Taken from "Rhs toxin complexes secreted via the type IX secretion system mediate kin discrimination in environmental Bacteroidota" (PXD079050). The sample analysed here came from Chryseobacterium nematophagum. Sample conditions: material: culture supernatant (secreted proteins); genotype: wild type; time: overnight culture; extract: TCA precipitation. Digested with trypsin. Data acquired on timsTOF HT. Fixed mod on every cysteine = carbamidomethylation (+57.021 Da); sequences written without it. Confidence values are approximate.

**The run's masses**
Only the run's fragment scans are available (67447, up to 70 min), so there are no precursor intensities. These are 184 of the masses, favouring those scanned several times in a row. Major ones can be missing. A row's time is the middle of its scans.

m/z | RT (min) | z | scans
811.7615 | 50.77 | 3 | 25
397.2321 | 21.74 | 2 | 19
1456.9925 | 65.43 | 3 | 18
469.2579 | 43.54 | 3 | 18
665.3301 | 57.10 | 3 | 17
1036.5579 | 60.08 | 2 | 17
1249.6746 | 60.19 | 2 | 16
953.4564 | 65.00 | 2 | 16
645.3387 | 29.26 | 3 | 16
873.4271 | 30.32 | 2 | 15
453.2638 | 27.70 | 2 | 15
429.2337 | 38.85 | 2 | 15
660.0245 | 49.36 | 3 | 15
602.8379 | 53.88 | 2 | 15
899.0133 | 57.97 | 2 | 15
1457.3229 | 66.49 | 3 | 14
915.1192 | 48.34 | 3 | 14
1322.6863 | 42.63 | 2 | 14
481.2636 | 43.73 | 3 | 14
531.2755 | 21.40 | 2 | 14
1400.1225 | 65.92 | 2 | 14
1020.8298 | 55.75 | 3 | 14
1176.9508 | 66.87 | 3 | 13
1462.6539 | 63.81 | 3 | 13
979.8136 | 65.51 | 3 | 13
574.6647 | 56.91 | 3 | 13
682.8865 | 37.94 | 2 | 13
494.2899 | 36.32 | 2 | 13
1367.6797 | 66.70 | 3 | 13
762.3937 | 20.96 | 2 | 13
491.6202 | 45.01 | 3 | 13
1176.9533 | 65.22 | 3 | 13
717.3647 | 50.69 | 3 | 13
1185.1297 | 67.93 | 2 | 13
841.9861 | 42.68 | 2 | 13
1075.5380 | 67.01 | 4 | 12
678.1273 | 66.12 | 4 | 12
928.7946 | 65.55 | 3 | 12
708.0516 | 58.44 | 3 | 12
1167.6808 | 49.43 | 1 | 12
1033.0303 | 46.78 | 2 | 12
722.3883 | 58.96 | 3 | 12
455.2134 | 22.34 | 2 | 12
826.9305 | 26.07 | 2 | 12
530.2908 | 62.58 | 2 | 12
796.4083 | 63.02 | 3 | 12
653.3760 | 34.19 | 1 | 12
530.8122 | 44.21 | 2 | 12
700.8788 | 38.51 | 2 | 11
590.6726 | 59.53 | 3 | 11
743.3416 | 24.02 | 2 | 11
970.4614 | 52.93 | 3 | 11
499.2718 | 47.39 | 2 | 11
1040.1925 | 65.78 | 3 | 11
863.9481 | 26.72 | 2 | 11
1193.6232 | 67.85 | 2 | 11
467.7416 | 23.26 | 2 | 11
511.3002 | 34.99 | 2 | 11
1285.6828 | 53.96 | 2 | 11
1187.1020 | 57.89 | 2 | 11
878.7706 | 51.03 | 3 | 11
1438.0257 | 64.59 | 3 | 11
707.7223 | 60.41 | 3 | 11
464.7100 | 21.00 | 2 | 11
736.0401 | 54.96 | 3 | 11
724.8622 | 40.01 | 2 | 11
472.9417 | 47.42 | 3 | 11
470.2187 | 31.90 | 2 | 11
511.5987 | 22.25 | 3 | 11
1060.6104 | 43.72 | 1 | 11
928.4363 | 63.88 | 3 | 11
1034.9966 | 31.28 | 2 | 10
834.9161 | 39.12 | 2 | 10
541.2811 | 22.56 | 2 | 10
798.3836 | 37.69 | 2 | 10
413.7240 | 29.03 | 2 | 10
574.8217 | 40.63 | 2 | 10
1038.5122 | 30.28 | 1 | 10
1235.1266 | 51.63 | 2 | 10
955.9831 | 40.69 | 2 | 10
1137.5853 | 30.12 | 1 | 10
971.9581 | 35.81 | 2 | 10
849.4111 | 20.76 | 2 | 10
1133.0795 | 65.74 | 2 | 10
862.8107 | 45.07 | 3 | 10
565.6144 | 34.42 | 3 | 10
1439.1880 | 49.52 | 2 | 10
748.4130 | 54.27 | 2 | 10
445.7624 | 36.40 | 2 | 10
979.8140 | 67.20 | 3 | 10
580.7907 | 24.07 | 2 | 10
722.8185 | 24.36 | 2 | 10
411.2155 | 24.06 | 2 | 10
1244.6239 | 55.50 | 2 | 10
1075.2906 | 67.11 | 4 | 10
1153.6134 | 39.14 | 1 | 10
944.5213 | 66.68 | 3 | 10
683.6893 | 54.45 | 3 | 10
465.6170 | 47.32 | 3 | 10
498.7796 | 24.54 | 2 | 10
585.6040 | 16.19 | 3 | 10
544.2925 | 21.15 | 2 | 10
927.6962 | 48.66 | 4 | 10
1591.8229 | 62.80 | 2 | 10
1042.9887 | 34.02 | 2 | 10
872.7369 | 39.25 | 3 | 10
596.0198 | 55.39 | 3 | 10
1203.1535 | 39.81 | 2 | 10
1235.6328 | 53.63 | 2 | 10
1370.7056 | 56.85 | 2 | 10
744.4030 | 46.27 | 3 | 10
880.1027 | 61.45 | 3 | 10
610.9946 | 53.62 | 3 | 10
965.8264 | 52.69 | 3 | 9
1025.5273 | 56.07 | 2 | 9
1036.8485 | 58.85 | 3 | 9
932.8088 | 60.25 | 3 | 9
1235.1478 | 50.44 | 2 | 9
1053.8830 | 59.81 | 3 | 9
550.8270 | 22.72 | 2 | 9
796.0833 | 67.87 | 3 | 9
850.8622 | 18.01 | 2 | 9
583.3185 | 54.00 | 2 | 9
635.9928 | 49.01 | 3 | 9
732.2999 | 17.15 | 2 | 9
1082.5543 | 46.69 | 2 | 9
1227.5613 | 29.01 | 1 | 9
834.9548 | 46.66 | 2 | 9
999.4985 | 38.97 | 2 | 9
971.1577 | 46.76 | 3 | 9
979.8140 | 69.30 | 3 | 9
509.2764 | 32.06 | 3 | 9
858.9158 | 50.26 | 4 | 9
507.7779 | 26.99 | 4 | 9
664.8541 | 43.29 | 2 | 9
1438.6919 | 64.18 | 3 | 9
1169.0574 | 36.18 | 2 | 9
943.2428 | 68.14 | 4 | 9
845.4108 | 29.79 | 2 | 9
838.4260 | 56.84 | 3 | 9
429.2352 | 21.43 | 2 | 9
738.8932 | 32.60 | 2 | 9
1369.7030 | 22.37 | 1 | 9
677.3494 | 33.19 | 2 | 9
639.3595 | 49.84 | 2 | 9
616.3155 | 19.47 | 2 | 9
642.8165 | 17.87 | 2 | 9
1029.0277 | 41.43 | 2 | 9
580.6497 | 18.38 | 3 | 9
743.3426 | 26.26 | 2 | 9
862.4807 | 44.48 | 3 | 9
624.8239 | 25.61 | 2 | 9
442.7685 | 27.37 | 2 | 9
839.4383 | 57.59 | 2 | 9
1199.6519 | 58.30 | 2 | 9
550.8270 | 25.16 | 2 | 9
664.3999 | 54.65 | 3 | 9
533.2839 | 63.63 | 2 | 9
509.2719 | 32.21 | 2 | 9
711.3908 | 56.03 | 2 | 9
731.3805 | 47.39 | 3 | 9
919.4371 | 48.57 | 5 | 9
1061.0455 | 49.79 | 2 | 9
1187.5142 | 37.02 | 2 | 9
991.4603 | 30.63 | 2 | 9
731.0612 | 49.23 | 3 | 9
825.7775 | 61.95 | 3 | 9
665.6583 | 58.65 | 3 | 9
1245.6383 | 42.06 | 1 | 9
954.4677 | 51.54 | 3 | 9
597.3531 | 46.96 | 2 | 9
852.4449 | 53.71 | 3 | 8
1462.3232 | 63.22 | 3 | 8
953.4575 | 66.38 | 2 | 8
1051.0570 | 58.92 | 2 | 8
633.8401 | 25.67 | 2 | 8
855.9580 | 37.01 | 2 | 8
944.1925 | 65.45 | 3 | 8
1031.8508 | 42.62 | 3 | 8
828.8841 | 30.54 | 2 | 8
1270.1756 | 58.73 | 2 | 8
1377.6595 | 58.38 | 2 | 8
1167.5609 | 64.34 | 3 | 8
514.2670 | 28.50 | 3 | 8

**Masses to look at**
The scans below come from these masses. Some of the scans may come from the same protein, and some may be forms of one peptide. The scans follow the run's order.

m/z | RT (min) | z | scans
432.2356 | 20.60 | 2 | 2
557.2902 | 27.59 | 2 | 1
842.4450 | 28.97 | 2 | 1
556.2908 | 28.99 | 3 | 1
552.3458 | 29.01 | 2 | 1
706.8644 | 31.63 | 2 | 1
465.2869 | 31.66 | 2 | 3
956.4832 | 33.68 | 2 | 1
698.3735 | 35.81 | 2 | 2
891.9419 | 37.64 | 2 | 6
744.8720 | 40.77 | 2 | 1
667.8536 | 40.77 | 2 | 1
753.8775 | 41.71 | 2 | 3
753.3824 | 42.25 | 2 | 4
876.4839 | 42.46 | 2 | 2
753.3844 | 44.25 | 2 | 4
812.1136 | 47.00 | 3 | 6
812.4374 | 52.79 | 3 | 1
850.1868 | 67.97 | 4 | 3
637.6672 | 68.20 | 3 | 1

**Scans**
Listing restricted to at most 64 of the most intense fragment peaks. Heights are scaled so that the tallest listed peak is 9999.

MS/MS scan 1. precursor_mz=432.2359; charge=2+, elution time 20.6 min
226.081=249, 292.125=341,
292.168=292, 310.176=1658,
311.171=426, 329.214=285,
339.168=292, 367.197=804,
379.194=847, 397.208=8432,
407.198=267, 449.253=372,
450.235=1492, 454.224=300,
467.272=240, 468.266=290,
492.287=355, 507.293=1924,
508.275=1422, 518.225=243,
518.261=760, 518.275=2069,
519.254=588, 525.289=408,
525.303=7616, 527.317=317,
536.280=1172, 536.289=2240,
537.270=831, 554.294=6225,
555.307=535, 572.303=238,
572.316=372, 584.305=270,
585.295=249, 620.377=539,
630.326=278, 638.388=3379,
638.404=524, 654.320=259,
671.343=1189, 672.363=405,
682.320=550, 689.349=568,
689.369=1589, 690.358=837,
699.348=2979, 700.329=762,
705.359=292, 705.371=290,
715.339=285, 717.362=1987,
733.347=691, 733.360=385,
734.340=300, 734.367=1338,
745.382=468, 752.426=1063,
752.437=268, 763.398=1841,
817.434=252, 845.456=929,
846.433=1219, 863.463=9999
Fragment assignments: y_2 310.176, y_3 397.208, y_4 525.303, y_5 638.388, y_6 752.426, b_2 226.081, b_3 339.168, b_5 554.294, b_6 717.362, y_2-H2O 292.168, y_3-H2O 379.194, y_4-H2O 507.293, y_4-NH3 508.275, y_5-H2O 620.377, b_4-H2O 449.253, b_4-NH3 450.235, b_5-H2O 536.280, b_5-NH3 537.270, b_6-H2O 699.348, b_6-NH3 700.329, a_3 311.171, precursor 863.463
Ranked matches: {"(-17.03)-QNLKSYK": "99%"}
Protein: T9SS C-terminal target domain-containing protein (D1632_13610, A0A3M7L9H3)

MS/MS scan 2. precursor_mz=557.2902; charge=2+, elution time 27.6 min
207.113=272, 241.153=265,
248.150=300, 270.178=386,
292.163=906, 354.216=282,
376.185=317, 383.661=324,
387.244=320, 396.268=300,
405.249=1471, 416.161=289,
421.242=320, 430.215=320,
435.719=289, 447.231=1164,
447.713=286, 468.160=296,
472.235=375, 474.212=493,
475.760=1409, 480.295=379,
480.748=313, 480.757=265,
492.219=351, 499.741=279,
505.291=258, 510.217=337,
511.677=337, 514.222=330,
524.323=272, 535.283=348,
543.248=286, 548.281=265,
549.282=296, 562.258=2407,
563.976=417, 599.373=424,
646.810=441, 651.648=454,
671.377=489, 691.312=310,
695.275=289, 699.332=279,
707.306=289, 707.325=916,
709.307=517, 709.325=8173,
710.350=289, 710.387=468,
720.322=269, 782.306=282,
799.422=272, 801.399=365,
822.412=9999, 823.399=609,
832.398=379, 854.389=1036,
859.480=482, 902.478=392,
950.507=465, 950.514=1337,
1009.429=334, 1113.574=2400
Fragment assignments: y_4 447.231, y_5 562.258, y_6 709.325, y_7 822.412, y_8 950.507, y_8++ 475.760, b_2 292.163, b_3 405.249, y_6-H2O 691.312, b_3-H2O 387.244, precursor-H2O++ 548.281, precursor 1113.574, int(IFD) 376.185
Ranked matches: {"YKIFDQSGR": "99%"}
Protein: T9SS C-terminal target domain-containing protein (D1632_13610, A0A3M7L9H3)

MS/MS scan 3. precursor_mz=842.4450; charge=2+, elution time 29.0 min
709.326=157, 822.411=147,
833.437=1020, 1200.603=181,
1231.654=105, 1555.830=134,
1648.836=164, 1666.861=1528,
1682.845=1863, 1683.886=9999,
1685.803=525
Fragment assignments: y_6 709.326, y_7 822.411, y_10 1200.603, y_13 1555.830, precursor-H2O++ 833.437, precursor 1683.886
Ranked matches: {"QNLKSYKIFDQSGR": "90%"}
Protein: T9SS C-terminal target domain-containing protein (D1632_13610, A0A3M7L9H3)

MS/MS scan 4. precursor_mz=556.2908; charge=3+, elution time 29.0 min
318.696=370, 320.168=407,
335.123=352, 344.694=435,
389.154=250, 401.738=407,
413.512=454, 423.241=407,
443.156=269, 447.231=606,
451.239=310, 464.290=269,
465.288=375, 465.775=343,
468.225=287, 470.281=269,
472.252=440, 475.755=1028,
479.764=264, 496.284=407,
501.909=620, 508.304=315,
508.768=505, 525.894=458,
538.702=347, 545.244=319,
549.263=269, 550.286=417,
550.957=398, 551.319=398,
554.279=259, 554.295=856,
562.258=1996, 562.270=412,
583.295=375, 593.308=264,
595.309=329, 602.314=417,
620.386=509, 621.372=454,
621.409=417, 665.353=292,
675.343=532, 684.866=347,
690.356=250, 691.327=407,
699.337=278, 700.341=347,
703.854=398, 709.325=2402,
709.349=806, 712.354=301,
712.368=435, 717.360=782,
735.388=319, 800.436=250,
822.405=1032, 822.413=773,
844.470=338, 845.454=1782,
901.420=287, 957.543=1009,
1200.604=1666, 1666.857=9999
Against scan 3, the neutral mass is about 17.02 Da lighter. Shared peaks include that scan's y_6, y_7 and y_10.
Fragment assignments: y_4 447.231, y_5 562.258, y_6 709.325, y_7 822.413, y_8++ 475.755, y_10 1200.604, b_5 554.295, b_6 717.360, b_7 845.454, b_10-NH3++ 602.314, precursor-H2O+++ 550.286, precursor 1666.857
Ranked matches: {"(-17.03)-QNLKSYKIFDQSGR": "99%"}
Protein: T9SS C-terminal target domain-containing protein (D1632_13610, A0A3M7L9H3)

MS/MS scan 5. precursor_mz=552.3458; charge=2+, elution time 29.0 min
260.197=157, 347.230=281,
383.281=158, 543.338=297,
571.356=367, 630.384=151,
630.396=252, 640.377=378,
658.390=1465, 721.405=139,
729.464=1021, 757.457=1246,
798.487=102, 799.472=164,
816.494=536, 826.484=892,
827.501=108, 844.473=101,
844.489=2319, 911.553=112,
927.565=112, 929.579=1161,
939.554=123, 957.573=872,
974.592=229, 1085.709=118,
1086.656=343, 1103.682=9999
Fragment assignments: y_2 260.197, y_3 347.230, y_7 721.405, b_3 383.281, b_5 571.356, b_6 658.390, b_7 757.457, b_8 844.489, b_9 957.573, y_9-H2O 929.579, b_6-H2O 640.377, b_8-H2O 826.484, b_9-H2O 939.554, a_6 630.396, a_7 729.464, a_8 816.494, precursor-H2O++ 543.338, precursor 1103.682
Ranked matches: {"RLITSSVSLK": "99%"}
Protein: T9SS C-terminal target domain-containing protein (D1632_13610, A0A3M7L9H3)

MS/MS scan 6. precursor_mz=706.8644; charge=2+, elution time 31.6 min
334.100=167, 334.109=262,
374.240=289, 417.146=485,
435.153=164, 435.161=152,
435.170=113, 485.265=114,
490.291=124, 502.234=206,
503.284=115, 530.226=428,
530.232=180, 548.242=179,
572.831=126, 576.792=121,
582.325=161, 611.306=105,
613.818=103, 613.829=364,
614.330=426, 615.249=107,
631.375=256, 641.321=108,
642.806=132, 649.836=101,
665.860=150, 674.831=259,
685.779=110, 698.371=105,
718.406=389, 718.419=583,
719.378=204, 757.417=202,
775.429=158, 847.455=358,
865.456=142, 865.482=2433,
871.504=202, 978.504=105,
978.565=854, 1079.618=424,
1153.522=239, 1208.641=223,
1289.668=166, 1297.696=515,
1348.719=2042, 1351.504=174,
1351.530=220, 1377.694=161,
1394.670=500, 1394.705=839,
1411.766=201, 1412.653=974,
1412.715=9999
Fragment assignments: y_3 374.240, y_4 503.284, y_5 631.375, y_6 718.406, y_7 865.482, y_8 978.565, y_9 1079.618, y_10++ 613.829, y_11 1297.696, b_3 334.109, b_4 435.153, b_5 548.242, b_10 1153.522, y_7-H2O 847.455, y_10-H2O 1208.641, b_4-H2O 417.146, b_5-H2O 530.226, precursor 1412.715, y_10++ isotope 614.330
Ranked matches: {"DAM(+15.99)TIFSKQ(+0.98)NLK": "95%"}
Protein: T9SS C-terminal target domain-containing protein (D1632_13610, A0A3M7L9H3)

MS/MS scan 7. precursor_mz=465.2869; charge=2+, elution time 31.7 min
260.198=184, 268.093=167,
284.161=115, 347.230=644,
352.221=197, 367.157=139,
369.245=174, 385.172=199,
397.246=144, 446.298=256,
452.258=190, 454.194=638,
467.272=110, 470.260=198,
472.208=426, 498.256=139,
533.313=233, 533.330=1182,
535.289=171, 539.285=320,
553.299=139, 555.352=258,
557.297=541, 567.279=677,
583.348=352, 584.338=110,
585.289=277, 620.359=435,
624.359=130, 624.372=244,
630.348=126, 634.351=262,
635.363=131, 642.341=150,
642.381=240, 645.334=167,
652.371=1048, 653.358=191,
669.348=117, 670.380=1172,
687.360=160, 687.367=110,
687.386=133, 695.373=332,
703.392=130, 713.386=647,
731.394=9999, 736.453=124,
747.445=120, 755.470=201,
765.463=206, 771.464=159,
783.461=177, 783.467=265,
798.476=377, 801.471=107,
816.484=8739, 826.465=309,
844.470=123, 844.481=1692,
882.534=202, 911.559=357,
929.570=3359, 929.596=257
Compared with scan 5, this peptide measures about 174.12 Da lighter. The peaks in common include that scan's y_2 and y_3. Shifted by that mass: that scan's b_5 to 397.246 (b_4 here), b_7 to 583.348 (b_6 here), b_8 to 670.380 (b_7 here), b_9 to 783.461 (b_8 here).
Fragment assignments: y_2 260.198, y_3 347.230, y_4 446.298, y_5 533.330, y_6 620.359, y_7 703.392, y_8 816.484, b_4 397.246, b_6 583.348, b_7 670.380, b_8 783.461, y_8-H2O 798.476, b_7-H2O 652.371, b_8-H2O 765.463, a_6 555.352, a_7 642.381, a_8 755.470, precursor 929.570, int(IT(-18.01)S) 284.161
Ranked matches: {"LIT(-18.01)SSVSLK": "80%", "LITS(-18.01)SVSLK": "5%"}
The fragments leave the site open.
Protein: T9SS C-terminal target domain-containing protein (D1632_13610, A0A3M7L9H3)

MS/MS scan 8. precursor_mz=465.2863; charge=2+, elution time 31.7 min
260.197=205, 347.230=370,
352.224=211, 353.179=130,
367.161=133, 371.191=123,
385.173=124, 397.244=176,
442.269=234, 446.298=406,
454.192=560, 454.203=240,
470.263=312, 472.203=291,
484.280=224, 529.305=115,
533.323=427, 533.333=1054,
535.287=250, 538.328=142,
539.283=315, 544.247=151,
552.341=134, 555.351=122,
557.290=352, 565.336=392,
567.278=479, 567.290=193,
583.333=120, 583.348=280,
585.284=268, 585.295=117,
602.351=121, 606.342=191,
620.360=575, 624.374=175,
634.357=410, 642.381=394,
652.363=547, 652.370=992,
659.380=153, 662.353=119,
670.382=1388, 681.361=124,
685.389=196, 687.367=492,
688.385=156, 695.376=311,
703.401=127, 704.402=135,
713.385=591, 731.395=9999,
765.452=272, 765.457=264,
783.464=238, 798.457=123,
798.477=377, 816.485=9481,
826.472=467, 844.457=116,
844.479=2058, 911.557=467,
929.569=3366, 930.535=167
Relative to scan 5, the neutral mass is about 174.12 Da lighter. Shared peaks include scan 5's y_2 and y_3. Shifted by that mass: that scan's b_5 to 397.244 (b_4 here), b_6 to 484.280 (b_5 here), b_7 to 583.348 (b_6 here), b_8 to 670.382 (b_7 here), b_9 to 783.464 (b_8 here).
Fragment assignments: y_2 260.197, y_3 347.230, y_4 446.298, y_5 533.333, y_6 620.360, y_7 703.401, y_8 816.485, b_4 397.244, b_5 484.280, b_6 583.348, b_7 670.382, b_8 783.464, y_6-H2O 602.351, y_7-H2O 685.389, y_8-H2O 798.477, b_6-H2O 565.336, b_7-H2O 652.370, b_8-H2O 765.452, a_6 555.351, a_7 642.381, precursor 929.569, int(IT(-18.01)SS) 371.191
Ranked matches: {"LIT(-18.01)SSVSLK": "85%"}
Protein: T9SS C-terminal target domain-containing protein (D1632_13610, A0A3M7L9H3)

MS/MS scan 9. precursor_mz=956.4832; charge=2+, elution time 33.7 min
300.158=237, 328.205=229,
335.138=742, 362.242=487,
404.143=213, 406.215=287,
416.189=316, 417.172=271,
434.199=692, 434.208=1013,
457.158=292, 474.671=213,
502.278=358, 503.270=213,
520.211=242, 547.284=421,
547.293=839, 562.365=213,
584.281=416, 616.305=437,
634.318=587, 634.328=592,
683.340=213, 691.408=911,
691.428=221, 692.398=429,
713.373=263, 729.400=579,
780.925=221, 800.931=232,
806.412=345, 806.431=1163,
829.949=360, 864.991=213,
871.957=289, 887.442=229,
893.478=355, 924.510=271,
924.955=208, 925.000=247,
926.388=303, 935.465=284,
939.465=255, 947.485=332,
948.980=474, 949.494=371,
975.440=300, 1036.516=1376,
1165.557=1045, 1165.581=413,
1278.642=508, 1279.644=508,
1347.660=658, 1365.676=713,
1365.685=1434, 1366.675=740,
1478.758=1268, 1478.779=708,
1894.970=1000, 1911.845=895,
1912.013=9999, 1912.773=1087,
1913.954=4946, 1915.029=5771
Fragment assignments: y_3 362.242, y_5 562.365, y_6 691.408, y_7 806.431, y_8 935.465, y_9 1036.516, y_10 1165.557, y_11 1278.642, y_12 1365.676, y_12++ 683.340, y_13 1478.758, b_3 335.138, b_4 434.199, b_5 547.284, b_6 634.318, y_12-H2O 1347.660, b_4-H2O 416.189, b_4-NH3 417.172, b_6-H2O 616.305, b_7-H2O 729.400, precursor-H2O++ 947.485, y_11 isotope 1279.644, y_12 isotope 1366.675
Ranked matches: {"GNYVISIETEN(+0.98)ETVSKK": "98%"}
Protein: T9SS C-terminal target domain-containing protein (D1632_13610, A0A3M7L9H3)

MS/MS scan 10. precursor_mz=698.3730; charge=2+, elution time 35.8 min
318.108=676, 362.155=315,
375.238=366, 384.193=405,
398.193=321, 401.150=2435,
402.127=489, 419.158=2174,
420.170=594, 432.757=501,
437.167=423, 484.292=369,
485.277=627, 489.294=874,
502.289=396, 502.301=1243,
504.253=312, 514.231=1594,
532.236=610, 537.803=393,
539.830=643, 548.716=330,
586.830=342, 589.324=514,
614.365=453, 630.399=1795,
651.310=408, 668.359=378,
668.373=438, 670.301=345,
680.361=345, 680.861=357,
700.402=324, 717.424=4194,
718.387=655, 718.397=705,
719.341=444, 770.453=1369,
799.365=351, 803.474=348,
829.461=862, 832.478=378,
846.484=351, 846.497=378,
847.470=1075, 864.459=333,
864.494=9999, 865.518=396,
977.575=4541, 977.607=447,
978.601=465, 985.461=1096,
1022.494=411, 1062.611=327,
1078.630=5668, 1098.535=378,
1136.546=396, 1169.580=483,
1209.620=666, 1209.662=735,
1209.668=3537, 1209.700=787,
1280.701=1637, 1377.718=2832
Fragment assignments: y_4 502.301, y_5 630.399, y_6 717.424, y_7 864.494, y_7++ 432.757, y_8 977.575, y_8++ 489.294, y_9 1078.630, y_10 1209.668, y_11 1280.701, b_3 318.108, b_4 419.158, b_5 532.236, b_9 1022.494, b_10 1136.546, y_4-H2O 484.292, y_4-NH3 485.277, y_6-NH3 700.402, y_7-H2O 846.484, y_7-NH3 847.470, b_4-H2O 401.150, b_5-H2O 514.231
Ranked matches: {"DAMTIFSKQNLK": "99%"}
Protein: T9SS C-terminal target domain-containing protein (D1632_13610, A0A3M7L9H3)

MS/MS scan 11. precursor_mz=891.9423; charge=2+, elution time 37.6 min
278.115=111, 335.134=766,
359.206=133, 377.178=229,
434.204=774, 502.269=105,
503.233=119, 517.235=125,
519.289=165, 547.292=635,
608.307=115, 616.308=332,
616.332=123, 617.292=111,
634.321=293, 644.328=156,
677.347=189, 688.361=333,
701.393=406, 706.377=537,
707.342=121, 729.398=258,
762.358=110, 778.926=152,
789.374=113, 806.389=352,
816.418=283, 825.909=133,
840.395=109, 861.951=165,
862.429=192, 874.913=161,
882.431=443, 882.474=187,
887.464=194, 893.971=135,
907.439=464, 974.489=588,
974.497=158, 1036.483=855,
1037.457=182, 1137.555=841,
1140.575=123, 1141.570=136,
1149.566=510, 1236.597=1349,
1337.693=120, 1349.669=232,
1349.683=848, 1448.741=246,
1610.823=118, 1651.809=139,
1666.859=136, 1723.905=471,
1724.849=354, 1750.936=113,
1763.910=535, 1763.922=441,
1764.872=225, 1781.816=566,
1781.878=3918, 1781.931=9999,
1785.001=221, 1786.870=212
Against scan 9, the neutral mass is about 129.08 Da lighter. The peaks in common include scan 9's b_3, b_4, b_5 and b_6. Shifted by that mass: scan 9's y_7 to 677.347 (y_6 here), y_8 to 806.389 (y_7 here), y_9 to 907.439 (y_8 here), y_10 to 1036.483 (y_9 here), y_11 to 1149.566 (y_10 here).
Fragment assignments: y_6 677.347, y_7 806.389, y_8 907.439, y_9 1036.483, y_10 1149.566, y_11 1236.597, y_12 1349.683, y_13 1448.741, b_3 335.134, b_4 434.204, b_5 547.292, b_6 634.321, b_6-H2O 616.308, b_6-NH3 617.292, b_7-H2O 729.398
Ranked matches: {"GNYVISIETENETVSK": "99%"}
Protein: T9SS C-terminal target domain-containing protein (D1632_13610, A0A3M7L9H3)

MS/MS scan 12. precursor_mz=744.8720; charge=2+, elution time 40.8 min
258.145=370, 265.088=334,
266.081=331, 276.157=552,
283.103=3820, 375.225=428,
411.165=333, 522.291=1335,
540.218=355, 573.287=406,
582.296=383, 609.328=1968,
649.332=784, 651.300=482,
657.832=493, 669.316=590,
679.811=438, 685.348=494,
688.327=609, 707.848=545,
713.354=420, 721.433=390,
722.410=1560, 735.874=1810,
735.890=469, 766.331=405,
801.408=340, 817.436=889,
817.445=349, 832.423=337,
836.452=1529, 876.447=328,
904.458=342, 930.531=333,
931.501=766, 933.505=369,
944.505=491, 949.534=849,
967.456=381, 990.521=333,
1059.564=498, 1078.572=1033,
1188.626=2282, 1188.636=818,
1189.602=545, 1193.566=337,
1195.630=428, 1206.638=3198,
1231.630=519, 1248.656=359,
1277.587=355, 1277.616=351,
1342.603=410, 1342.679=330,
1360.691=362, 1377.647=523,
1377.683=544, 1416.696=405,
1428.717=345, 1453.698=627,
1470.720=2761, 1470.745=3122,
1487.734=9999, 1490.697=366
Fragment assignments: y_2 276.157, y_3 375.225, y_4 522.291, y_5 609.328, y_6 722.410, y_7 836.452, y_8 949.534, y_9 1078.572, y_10 1206.638, b_3 283.103, b_4 411.165, b_9 967.456, b_12 1342.603, y_2-H2O 258.145, y_10-H2O 1188.626, y_10-NH3 1189.602, y_12-NH3++ 707.848, b_3-H2O 265.088, b_3-NH3 266.081, precursor-H2O++ 735.874
Ranked matches: {"GN(-17.03)QQEINLSFVEK": "50%", "GNQ(-17.03)QEINLSFVEK": "20%"}
The fragments leave the site open.
Protein: T9SS C-terminal target domain-containing protein (D1632_13610, A0A3M7L9H3), if the peptide is right

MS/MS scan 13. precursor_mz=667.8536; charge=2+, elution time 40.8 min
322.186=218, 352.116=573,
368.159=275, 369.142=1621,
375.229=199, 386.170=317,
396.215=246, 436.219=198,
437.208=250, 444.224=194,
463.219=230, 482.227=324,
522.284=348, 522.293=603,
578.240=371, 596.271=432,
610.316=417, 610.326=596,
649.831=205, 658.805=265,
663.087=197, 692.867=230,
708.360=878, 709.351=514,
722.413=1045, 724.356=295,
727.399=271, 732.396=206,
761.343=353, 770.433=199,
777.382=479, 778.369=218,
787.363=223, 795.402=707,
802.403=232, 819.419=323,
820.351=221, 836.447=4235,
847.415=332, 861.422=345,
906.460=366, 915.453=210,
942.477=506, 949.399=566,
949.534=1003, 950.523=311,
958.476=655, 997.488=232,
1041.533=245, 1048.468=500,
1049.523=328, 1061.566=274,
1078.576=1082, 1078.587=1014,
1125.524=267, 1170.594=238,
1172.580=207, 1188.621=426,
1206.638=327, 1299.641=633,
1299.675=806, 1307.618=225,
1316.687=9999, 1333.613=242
Fragment assignments: y_3 375.229, y_4 522.293, y_6 722.413, y_7 836.447, y_8 949.534, y_9 1078.576, y_10 1206.638, b_3 386.170, y_7-NH3 819.419, y_9-NH3 1061.566, y_10-H2O 1188.621, b_3-H2O 368.159, b_3-NH3 369.142, b_4-NH3 482.227, b_5-NH3 596.271, b_6-H2O 708.360, b_6-NH3 709.351, b_7-H2O 795.402, b_8-H2O 942.477, b_9-H2O 1041.533, b_10-H2O 1170.594, int(SFVE) 463.219
Ranked matches: {"QQEINLSFVEK": "99%"}
Protein: T9SS C-terminal target domain-containing protein (D1632_13610, A0A3M7L9H3)

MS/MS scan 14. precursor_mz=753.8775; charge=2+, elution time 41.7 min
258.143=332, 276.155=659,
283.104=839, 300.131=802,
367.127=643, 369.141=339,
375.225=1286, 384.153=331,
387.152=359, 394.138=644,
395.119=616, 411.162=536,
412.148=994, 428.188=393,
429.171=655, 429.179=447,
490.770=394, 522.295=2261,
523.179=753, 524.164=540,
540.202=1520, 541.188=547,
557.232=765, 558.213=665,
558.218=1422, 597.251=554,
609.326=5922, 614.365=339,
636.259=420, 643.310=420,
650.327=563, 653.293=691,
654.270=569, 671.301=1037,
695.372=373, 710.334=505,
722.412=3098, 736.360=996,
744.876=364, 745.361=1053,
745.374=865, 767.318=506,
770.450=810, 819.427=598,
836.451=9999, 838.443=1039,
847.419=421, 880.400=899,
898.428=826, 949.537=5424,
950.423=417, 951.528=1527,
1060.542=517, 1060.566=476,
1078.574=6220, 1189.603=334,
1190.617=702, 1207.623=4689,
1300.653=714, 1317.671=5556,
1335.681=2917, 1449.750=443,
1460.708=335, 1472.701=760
Against scan 13, the neutral mass is about 172.05 Da heavier. Recurring here: that scan's y_3, y_4, y_6, y_7, y_8 and y_9. Shifted by that mass: scan 13's b_3 to 558.213 (b_5 here).
Fragment assignments: y_2 276.155, y_3 375.225, y_4 522.295, y_5 609.326, y_6 722.412, y_7 836.451, y_8 949.537, y_9 1078.574, y_10 1207.623, y_11 1335.681, b_3 300.131, b_4 429.171, b_5 558.213, b_6 671.301, b_8 898.428, y_2-H2O 258.143, y_7-NH3 819.427, y_9-H2O 1060.566, y_10-H2O 1189.603, y_11-H2O 1317.671, b_3-NH3 283.104, b_4-H2O 411.162, b_4-NH3 412.148, b_5-H2O 540.202, b_5-NH3 541.188, b_6-H2O 653.293, b_6-NH3 654.270, a_6 643.310, precursor-H2O++ 744.876, precursor-NH3++ 745.361, int(QQ(+0.98)E-H2O) 369.141, int(QQ(+0.98)E) 387.152
Ranked matches: {"GNQQ(+0.98)EINLSFVEK": "99%"}
Protein: T9SS C-terminal target domain-containing protein (D1632_13610, A0A3M7L9H3)

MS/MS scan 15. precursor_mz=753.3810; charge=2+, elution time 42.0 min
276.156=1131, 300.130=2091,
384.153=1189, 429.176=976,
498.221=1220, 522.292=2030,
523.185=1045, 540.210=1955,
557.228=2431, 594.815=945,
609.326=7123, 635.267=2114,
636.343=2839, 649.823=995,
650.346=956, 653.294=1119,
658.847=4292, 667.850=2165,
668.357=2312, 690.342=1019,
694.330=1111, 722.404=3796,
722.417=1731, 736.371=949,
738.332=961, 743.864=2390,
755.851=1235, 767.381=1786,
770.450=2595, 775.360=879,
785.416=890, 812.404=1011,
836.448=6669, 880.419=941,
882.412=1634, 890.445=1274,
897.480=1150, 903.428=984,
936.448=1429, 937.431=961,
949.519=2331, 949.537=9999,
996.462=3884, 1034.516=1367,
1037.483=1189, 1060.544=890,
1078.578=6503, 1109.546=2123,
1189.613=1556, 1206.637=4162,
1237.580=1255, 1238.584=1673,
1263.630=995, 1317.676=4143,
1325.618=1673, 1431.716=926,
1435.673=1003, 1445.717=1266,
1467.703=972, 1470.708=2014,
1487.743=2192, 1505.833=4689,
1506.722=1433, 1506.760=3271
Against scan 14, the neutral mass is about 0.99 Da lighter. Recurring here: scan 14's b_3, y_2, y_4, y_5, y_6, y_7, y_8 and y_9. Shifted by that mass: that scan's b_5 to 557.228, y_10 to 1206.637.
Fragment assignments: y_2 276.156, y_4 522.292, y_5 609.326, y_6 722.404, y_7 836.448, y_8 949.537, y_9 1078.578, y_10 1206.637, y_11++ 667.850, b_3 300.130, b_5 557.228, y_10-NH3 1189.613, y_10-H2O++ 594.815, y_11-NH3 1317.676, y_11-H2O++ 658.847, y_12-NH3 1431.716, b_5-NH3 540.210, b_6-NH3 653.294, b_8-NH3 880.419, y_11++ isotope 668.357
Ranked matches: {"GNQQEINLSFVEK": "99%"}
Protein: T9SS C-terminal target domain-containing protein (D1632_13610, A0A3M7L9H3)

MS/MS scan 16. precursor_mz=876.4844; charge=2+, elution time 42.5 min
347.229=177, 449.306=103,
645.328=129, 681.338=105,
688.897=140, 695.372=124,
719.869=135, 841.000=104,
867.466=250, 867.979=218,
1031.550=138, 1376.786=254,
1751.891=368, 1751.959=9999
Fragment assignments: y_3 347.229, y_13 1376.786, y_13++ 688.897, b_9 1031.550, b_12-NH3++ 645.328, precursor-H2O++ 867.466, precursor-NH3++ 867.979, precursor 1751.959
Ranked matches: {"IFDQ(+0.98)SGRLITSSVSLK": "40%"}
Protein: T9SS C-terminal target domain-containing protein (D1632_13610, A0A3M7L9H3), if the peptide is right

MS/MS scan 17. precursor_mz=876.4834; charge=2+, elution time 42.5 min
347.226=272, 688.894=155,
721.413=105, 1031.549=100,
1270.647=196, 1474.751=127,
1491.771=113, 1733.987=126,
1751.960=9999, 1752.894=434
Relative to scan 5, this peptide measures about 648.28 Da heavier. Shared peaks include that scan's y_3 and y_7. Shifted by that mass: scan 5's b_3 to 1031.549 (b_9 here).
Fragment assignments: y_3 347.226, y_7 721.413, y_13++ 688.894, b_9 1031.549, b_14-H2O 1474.751, precursor 1751.960
Ranked matches: {"IFDQ(+0.98)SGRLITSSVSLK": "55%"}
Protein: T9SS C-terminal target domain-containing protein (D1632_13610, A0A3M7L9H3), if the peptide is right

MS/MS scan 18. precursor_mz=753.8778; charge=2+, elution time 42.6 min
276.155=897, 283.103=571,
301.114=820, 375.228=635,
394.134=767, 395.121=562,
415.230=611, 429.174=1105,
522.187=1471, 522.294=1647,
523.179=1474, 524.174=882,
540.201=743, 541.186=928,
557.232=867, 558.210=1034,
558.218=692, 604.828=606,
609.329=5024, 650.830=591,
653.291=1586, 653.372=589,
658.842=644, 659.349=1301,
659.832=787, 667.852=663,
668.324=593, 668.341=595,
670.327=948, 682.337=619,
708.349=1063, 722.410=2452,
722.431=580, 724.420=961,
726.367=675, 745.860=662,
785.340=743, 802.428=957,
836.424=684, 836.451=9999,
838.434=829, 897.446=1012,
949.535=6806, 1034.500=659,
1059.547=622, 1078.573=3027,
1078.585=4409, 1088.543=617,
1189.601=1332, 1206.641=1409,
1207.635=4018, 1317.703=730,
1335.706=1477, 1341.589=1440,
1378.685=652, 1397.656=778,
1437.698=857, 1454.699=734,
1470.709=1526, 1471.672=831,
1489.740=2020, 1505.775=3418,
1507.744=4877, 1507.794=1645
The same precursor as scan 14. A modification may sit on another residue here, which would move the fragments between the two sites. Shared peaks include that scan's y_2, y_3, y_4, y_5, y_6, y_7, y_8 and y_9.
Fragment assignments: y_2 276.155, y_3 375.228, y_4 522.294, y_5 609.329, y_6 722.410, y_7 836.451, y_8 949.535, y_9 1078.573, y_10 1206.641, y_11++ 667.852, b_3 301.114, b_4 429.174, b_5 558.218, b_7 785.340, y_10-NH3 1189.601, y_11-H2O++ 658.842, b_3-H2O 283.103, b_5-H2O 540.201, b_5-NH3 541.186, b_6-H2O 653.291
Ranked matches: {"GN(+0.98)QQEINLSFVEK": "75%", "GNQ(+0.98)QEINLSFVEK": "20%"}
The fragments leave the site open.
Protein: T9SS C-terminal target domain-containing protein (D1632_13610, A0A3M7L9H3)

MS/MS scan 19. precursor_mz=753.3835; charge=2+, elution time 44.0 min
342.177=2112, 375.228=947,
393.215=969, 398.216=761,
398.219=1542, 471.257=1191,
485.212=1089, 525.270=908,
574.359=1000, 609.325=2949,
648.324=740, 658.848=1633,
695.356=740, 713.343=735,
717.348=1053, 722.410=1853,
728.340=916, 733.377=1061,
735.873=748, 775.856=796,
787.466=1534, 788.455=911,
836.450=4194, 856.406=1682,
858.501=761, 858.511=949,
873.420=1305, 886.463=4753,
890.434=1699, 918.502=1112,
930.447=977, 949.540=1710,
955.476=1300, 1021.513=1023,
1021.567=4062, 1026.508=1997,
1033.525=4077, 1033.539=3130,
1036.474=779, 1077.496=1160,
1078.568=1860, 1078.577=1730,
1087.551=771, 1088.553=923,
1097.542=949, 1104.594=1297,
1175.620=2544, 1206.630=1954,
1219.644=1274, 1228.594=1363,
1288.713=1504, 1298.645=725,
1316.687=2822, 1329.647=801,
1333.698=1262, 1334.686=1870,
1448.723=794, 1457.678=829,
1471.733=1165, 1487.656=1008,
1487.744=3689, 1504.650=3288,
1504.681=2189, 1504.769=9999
Same precursor as scan 15, but 2 min later. Recurring here: that scan's y_5, y_6, y_7, y_8, y_9 and y_10.
Fragment assignments: y_3 375.228, y_5 609.325, y_6 722.410, y_7 836.450, y_8 949.540, y_9 1078.577, y_10 1206.630, y_11 1334.686, y_12 1448.723, y_11-H2O 1316.687, y_11-H2O++ 658.848
Ranked matches: {"GNQQEINLSFVEK": "99%"}
Protein: T9SS C-terminal target domain-containing protein (D1632_13610, A0A3M7L9H3)
Likely also present: VNQIGSLSETMAAVQMAQHNK [z=3] - b_3 342.177, y_3 398.216, y_7 856.406, y_8 955.476, y_9 1026.508, y_11 1228.594, y_12 1329.647

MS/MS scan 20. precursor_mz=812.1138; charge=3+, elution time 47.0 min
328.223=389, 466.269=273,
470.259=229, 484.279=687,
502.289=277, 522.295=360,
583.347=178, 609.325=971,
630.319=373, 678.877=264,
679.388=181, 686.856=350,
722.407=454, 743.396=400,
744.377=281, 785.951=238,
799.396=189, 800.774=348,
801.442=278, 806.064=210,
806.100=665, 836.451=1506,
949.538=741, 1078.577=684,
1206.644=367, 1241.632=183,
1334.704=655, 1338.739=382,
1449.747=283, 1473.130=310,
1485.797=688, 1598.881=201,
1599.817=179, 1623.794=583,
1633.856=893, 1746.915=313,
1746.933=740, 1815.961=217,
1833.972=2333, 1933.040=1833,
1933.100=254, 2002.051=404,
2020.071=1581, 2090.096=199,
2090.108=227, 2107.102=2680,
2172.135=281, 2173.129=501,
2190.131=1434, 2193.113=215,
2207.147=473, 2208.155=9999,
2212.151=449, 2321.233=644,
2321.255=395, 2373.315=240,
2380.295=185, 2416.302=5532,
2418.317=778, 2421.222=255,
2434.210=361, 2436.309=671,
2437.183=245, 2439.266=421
Against scan 19, this peptide measures about 928.57 Da heavier. The peaks in common include scan 19's y_5, y_6, y_7, y_8, y_9, y_10 and y_11.
Fragment assignments: y_4 522.295, y_5 609.325, y_6 722.407, y_7 836.451, y_8 949.538, y_9 1078.577, y_10 1206.644, y_11 1334.704, y_14 1633.856, y_15 1746.933, y_16 1833.972, y_17 1933.040, y_18 2020.071, y_19 2107.102, y_20 2208.155, y_21 2321.233, b_3 328.223, b_5 502.289, b_13++ 678.877, b_14 1485.797, b_14++ 743.396, b_15 1598.881, y_8-H2O++ 466.269, y_13-H2O++ 744.377, y_16-H2O 1815.961, y_18-H2O 2002.051, y_19-NH3 2090.096, y_20-H2O 2190.131, b_5-H2O 484.279, b_6-H2O 583.347, b_13-H2O 1338.739, precursor-H2O+++ 806.100, int(EINL) 470.259
Ranked matches: {"LITSSVSLKGNQQEINLSFVEK": "99%"}
Protein: T9SS C-terminal target domain-containing protein (D1632_13610, A0A3M7L9H3)

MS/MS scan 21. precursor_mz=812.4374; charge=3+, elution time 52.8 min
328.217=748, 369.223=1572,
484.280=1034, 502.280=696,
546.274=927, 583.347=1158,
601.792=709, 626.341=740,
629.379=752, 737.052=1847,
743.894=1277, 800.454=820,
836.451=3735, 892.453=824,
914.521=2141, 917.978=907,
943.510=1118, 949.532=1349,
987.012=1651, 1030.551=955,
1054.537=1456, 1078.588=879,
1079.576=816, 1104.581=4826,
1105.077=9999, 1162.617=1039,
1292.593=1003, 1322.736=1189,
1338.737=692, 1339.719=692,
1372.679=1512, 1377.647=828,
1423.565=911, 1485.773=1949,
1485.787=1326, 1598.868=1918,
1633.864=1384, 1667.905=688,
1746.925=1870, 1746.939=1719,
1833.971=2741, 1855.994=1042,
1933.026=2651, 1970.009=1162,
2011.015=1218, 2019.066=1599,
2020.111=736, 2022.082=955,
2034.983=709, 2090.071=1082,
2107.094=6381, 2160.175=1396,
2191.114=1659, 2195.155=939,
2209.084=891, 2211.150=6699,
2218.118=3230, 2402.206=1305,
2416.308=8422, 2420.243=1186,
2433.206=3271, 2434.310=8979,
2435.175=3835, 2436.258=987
Fragment assignments: y_7 836.451, y_8 949.532, y_9 1078.588, y_14 1633.864, y_15 1746.939, y_16 1833.971, y_17 1933.026, y_19 2107.094, y_20++ 1104.581, b_3 328.217, b_5 502.280, b_14 1485.787, b_15 1598.868, b_19++ 1030.551, y_19-NH3 2090.071, y_20-NH3 2191.114, b_5-H2O 484.280, b_6-H2O 583.347, b_13-H2O 1338.737, b_13-NH3 1339.719, precursor 2434.310, y_20++ isotope 1105.077
Ranked matches: {"LITSSVSLKGNQQEINLSFVEK picked at isotope +1": "35%", "LITSSVSLKGNQQ(+0.98)EINLSFVEK": "20%", "LITSSVSLKGNQ(+0.98)QEINLSFVEK": "20%", "LITSSVSLKGN(+0.98)QQEINLSFVEK": "10%"}
Protein: T9SS C-terminal target domain-containing protein (D1632_13610, A0A3M7L9H3)

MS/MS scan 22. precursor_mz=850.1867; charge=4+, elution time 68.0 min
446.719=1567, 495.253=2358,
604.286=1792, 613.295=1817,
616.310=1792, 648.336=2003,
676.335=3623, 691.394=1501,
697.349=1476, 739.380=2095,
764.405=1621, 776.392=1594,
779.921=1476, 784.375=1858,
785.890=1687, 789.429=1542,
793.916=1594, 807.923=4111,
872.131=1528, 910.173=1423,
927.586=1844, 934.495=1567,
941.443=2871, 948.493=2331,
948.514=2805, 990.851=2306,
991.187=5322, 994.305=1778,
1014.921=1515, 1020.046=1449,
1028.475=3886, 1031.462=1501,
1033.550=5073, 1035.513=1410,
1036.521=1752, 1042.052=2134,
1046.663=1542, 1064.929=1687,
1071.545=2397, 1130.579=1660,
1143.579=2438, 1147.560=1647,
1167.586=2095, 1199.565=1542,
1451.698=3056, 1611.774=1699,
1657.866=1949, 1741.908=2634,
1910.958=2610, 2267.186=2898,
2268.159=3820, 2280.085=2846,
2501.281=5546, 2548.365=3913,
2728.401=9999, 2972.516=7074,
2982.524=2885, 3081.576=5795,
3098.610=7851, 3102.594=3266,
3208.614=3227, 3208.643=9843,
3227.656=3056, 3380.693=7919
Compared with scan 19, the neutral mass is about 1891.97 Da heavier. Moved by the same mass: that scan's y_3 to 2267.186 (y_20 here), y_5 to 2501.281 (y_22 here), y_7 to 2728.401 (y_24 here), y_10 to 3098.610 (y_27 here).
Fragment assignments: y_6 691.394, y_8 934.495, y_9 1035.513, y_13++ 739.380, y_17 1910.958, y_18++ 1020.046, y_20 2267.186, y_22 2501.281, y_23+++ 872.131, y_24 2728.401, y_26+++ 990.851, y_27 3098.610, y_27+++ 1033.550, y_10-NH3 1147.560, y_14-H2O++ 779.921, y_27-NH3 3081.576, y_28-H2O 3208.643, y_26+++ isotope 991.187, y_9 isotope 1036.521
Ranked matches: {"GNQQEINLSFVEKGNYVISIETENETVSKK": "90%"}
Protein: T9SS C-terminal target domain-containing protein (D1632_13610, A0A3M7L9H3)

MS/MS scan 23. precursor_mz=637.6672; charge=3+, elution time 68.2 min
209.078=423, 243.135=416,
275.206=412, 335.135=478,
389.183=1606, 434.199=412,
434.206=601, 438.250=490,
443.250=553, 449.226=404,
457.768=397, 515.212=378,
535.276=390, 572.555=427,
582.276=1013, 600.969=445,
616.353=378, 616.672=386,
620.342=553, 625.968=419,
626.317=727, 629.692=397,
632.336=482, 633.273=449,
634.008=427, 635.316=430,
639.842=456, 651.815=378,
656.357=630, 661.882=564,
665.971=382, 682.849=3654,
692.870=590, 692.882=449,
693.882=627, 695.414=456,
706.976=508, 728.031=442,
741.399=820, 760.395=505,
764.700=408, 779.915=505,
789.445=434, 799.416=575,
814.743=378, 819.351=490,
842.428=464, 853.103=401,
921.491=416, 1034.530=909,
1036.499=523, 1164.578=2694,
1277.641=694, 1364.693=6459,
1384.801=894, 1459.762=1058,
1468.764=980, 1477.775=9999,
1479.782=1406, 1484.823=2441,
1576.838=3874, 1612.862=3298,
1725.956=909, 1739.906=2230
Compared with scan 9, the neutral mass is about 0.97 Da lighter. The peaks in common include scan 9's b_3 and b_4. Shifted by that mass, divided by the ion's charge: that scan's y_10 to 1164.578, y_12 to 1364.693, y_12++ to 682.849, y_13 to 1477.775.
Fragment assignments: y_2 275.206, y_10 1164.578, y_11 1277.641, y_12 1364.693, y_12++ 682.849, y_13 1477.775, y_14 1576.838, y_15 1739.906, b_3 335.135, b_4 434.206, y_13-H2O 1459.762, y_14-H2O++ 779.915, int(IE) 243.135, int(ISIE) 443.250
Ranked matches: {"GNYVISIETENETVSKK": "90%"}
Protein: T9SS C-terminal target domain-containing protein (D1632_13610, A0A3M7L9H3)

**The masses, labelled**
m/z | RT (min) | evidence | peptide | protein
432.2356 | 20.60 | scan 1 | (-17.03)-QNLKSYK | T9SS C-terminal target domain-containing protein (A0A3M7L9H3)
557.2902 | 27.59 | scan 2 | YKIFDQSGR | T9SS C-terminal target domain-containing protein (A0A3M7L9H3)
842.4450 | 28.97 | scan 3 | QNLKSYKIFDQSGR | T9SS C-terminal target domain-containing protein (A0A3M7L9H3)
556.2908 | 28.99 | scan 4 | (-17.03)-QNLKSYKIFDQSGR | T9SS C-terminal target domain-containing protein (A0A3M7L9H3)
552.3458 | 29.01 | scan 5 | RLITSSVSLK | T9SS C-terminal target domain-containing protein (A0A3M7L9H3)
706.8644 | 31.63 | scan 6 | DAM(+15.99)TIFSKQ(+0.98)NLK | T9SS C-terminal target domain-containing protein (A0A3M7L9H3)
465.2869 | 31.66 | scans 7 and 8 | LIT(-18.01)SSVSLK | T9SS C-terminal target domain-containing protein (A0A3M7L9H3)
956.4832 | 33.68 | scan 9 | GNYVISIETEN(+0.98)ETVSKK | T9SS C-terminal target domain-containing protein (A0A3M7L9H3)
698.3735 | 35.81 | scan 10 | DAMTIFSKQNLK | T9SS C-terminal target domain-containing protein (A0A3M7L9H3)
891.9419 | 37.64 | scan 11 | GNYVISIETENETVSK | T9SS C-terminal target domain-containing protein (A0A3M7L9H3)
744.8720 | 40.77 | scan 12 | GN(-17.03)QQEINLSFVEK (uncertain) | T9SS C-terminal target domain-containing protein (A0A3M7L9H3), if the peptide is right
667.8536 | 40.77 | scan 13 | QQEINLSFVEK | T9SS C-terminal target domain-containing protein (A0A3M7L9H3)
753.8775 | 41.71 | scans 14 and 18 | GNQQ(+0.98)EINLSFVEK | T9SS C-terminal target domain-containing protein (A0A3M7L9H3)
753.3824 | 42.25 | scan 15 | GNQQEINLSFVEK | T9SS C-terminal target domain-containing protein (A0A3M7L9H3)
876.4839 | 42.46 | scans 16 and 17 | IFDQ(+0.98)SGRLITSSVSLK (uncertain) | T9SS C-terminal target domain-containing protein (A0A3M7L9H3), if the peptide is right
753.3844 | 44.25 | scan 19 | GNQQEINLSFVEK | T9SS C-terminal target domain-containing protein (A0A3M7L9H3)
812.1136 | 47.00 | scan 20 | LITSSVSLKGNQQEINLSFVEK | T9SS C-terminal target domain-containing protein (A0A3M7L9H3)
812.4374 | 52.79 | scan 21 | LITSSVSLKGNQQEINLSFVEK picked at isotope +1 (modification uncertain) | T9SS C-terminal target domain-containing protein (A0A3M7L9H3)
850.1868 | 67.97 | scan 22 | GNQQEINLSFVEKGNYVISIETENETVSKK | T9SS C-terminal target domain-containing protein (A0A3M7L9H3)
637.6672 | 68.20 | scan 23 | GNYVISIETENETVSKK | T9SS C-terminal target domain-containing protein (A0A3M7L9H3)

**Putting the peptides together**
- Scans 1, 2, 3, 4, 5, 6, 7, 8, 9, 10, 11, 13, 14, 15, 18, 19, 20, 21, 22 and 23: 12 peptides of T9SS C-terminal target domain-containing protein (D1632_13610, A0A3M7L9H3). These scans cover residues 215-275 of its 278 residues. Scans 12, 16 and 17 may belong here too.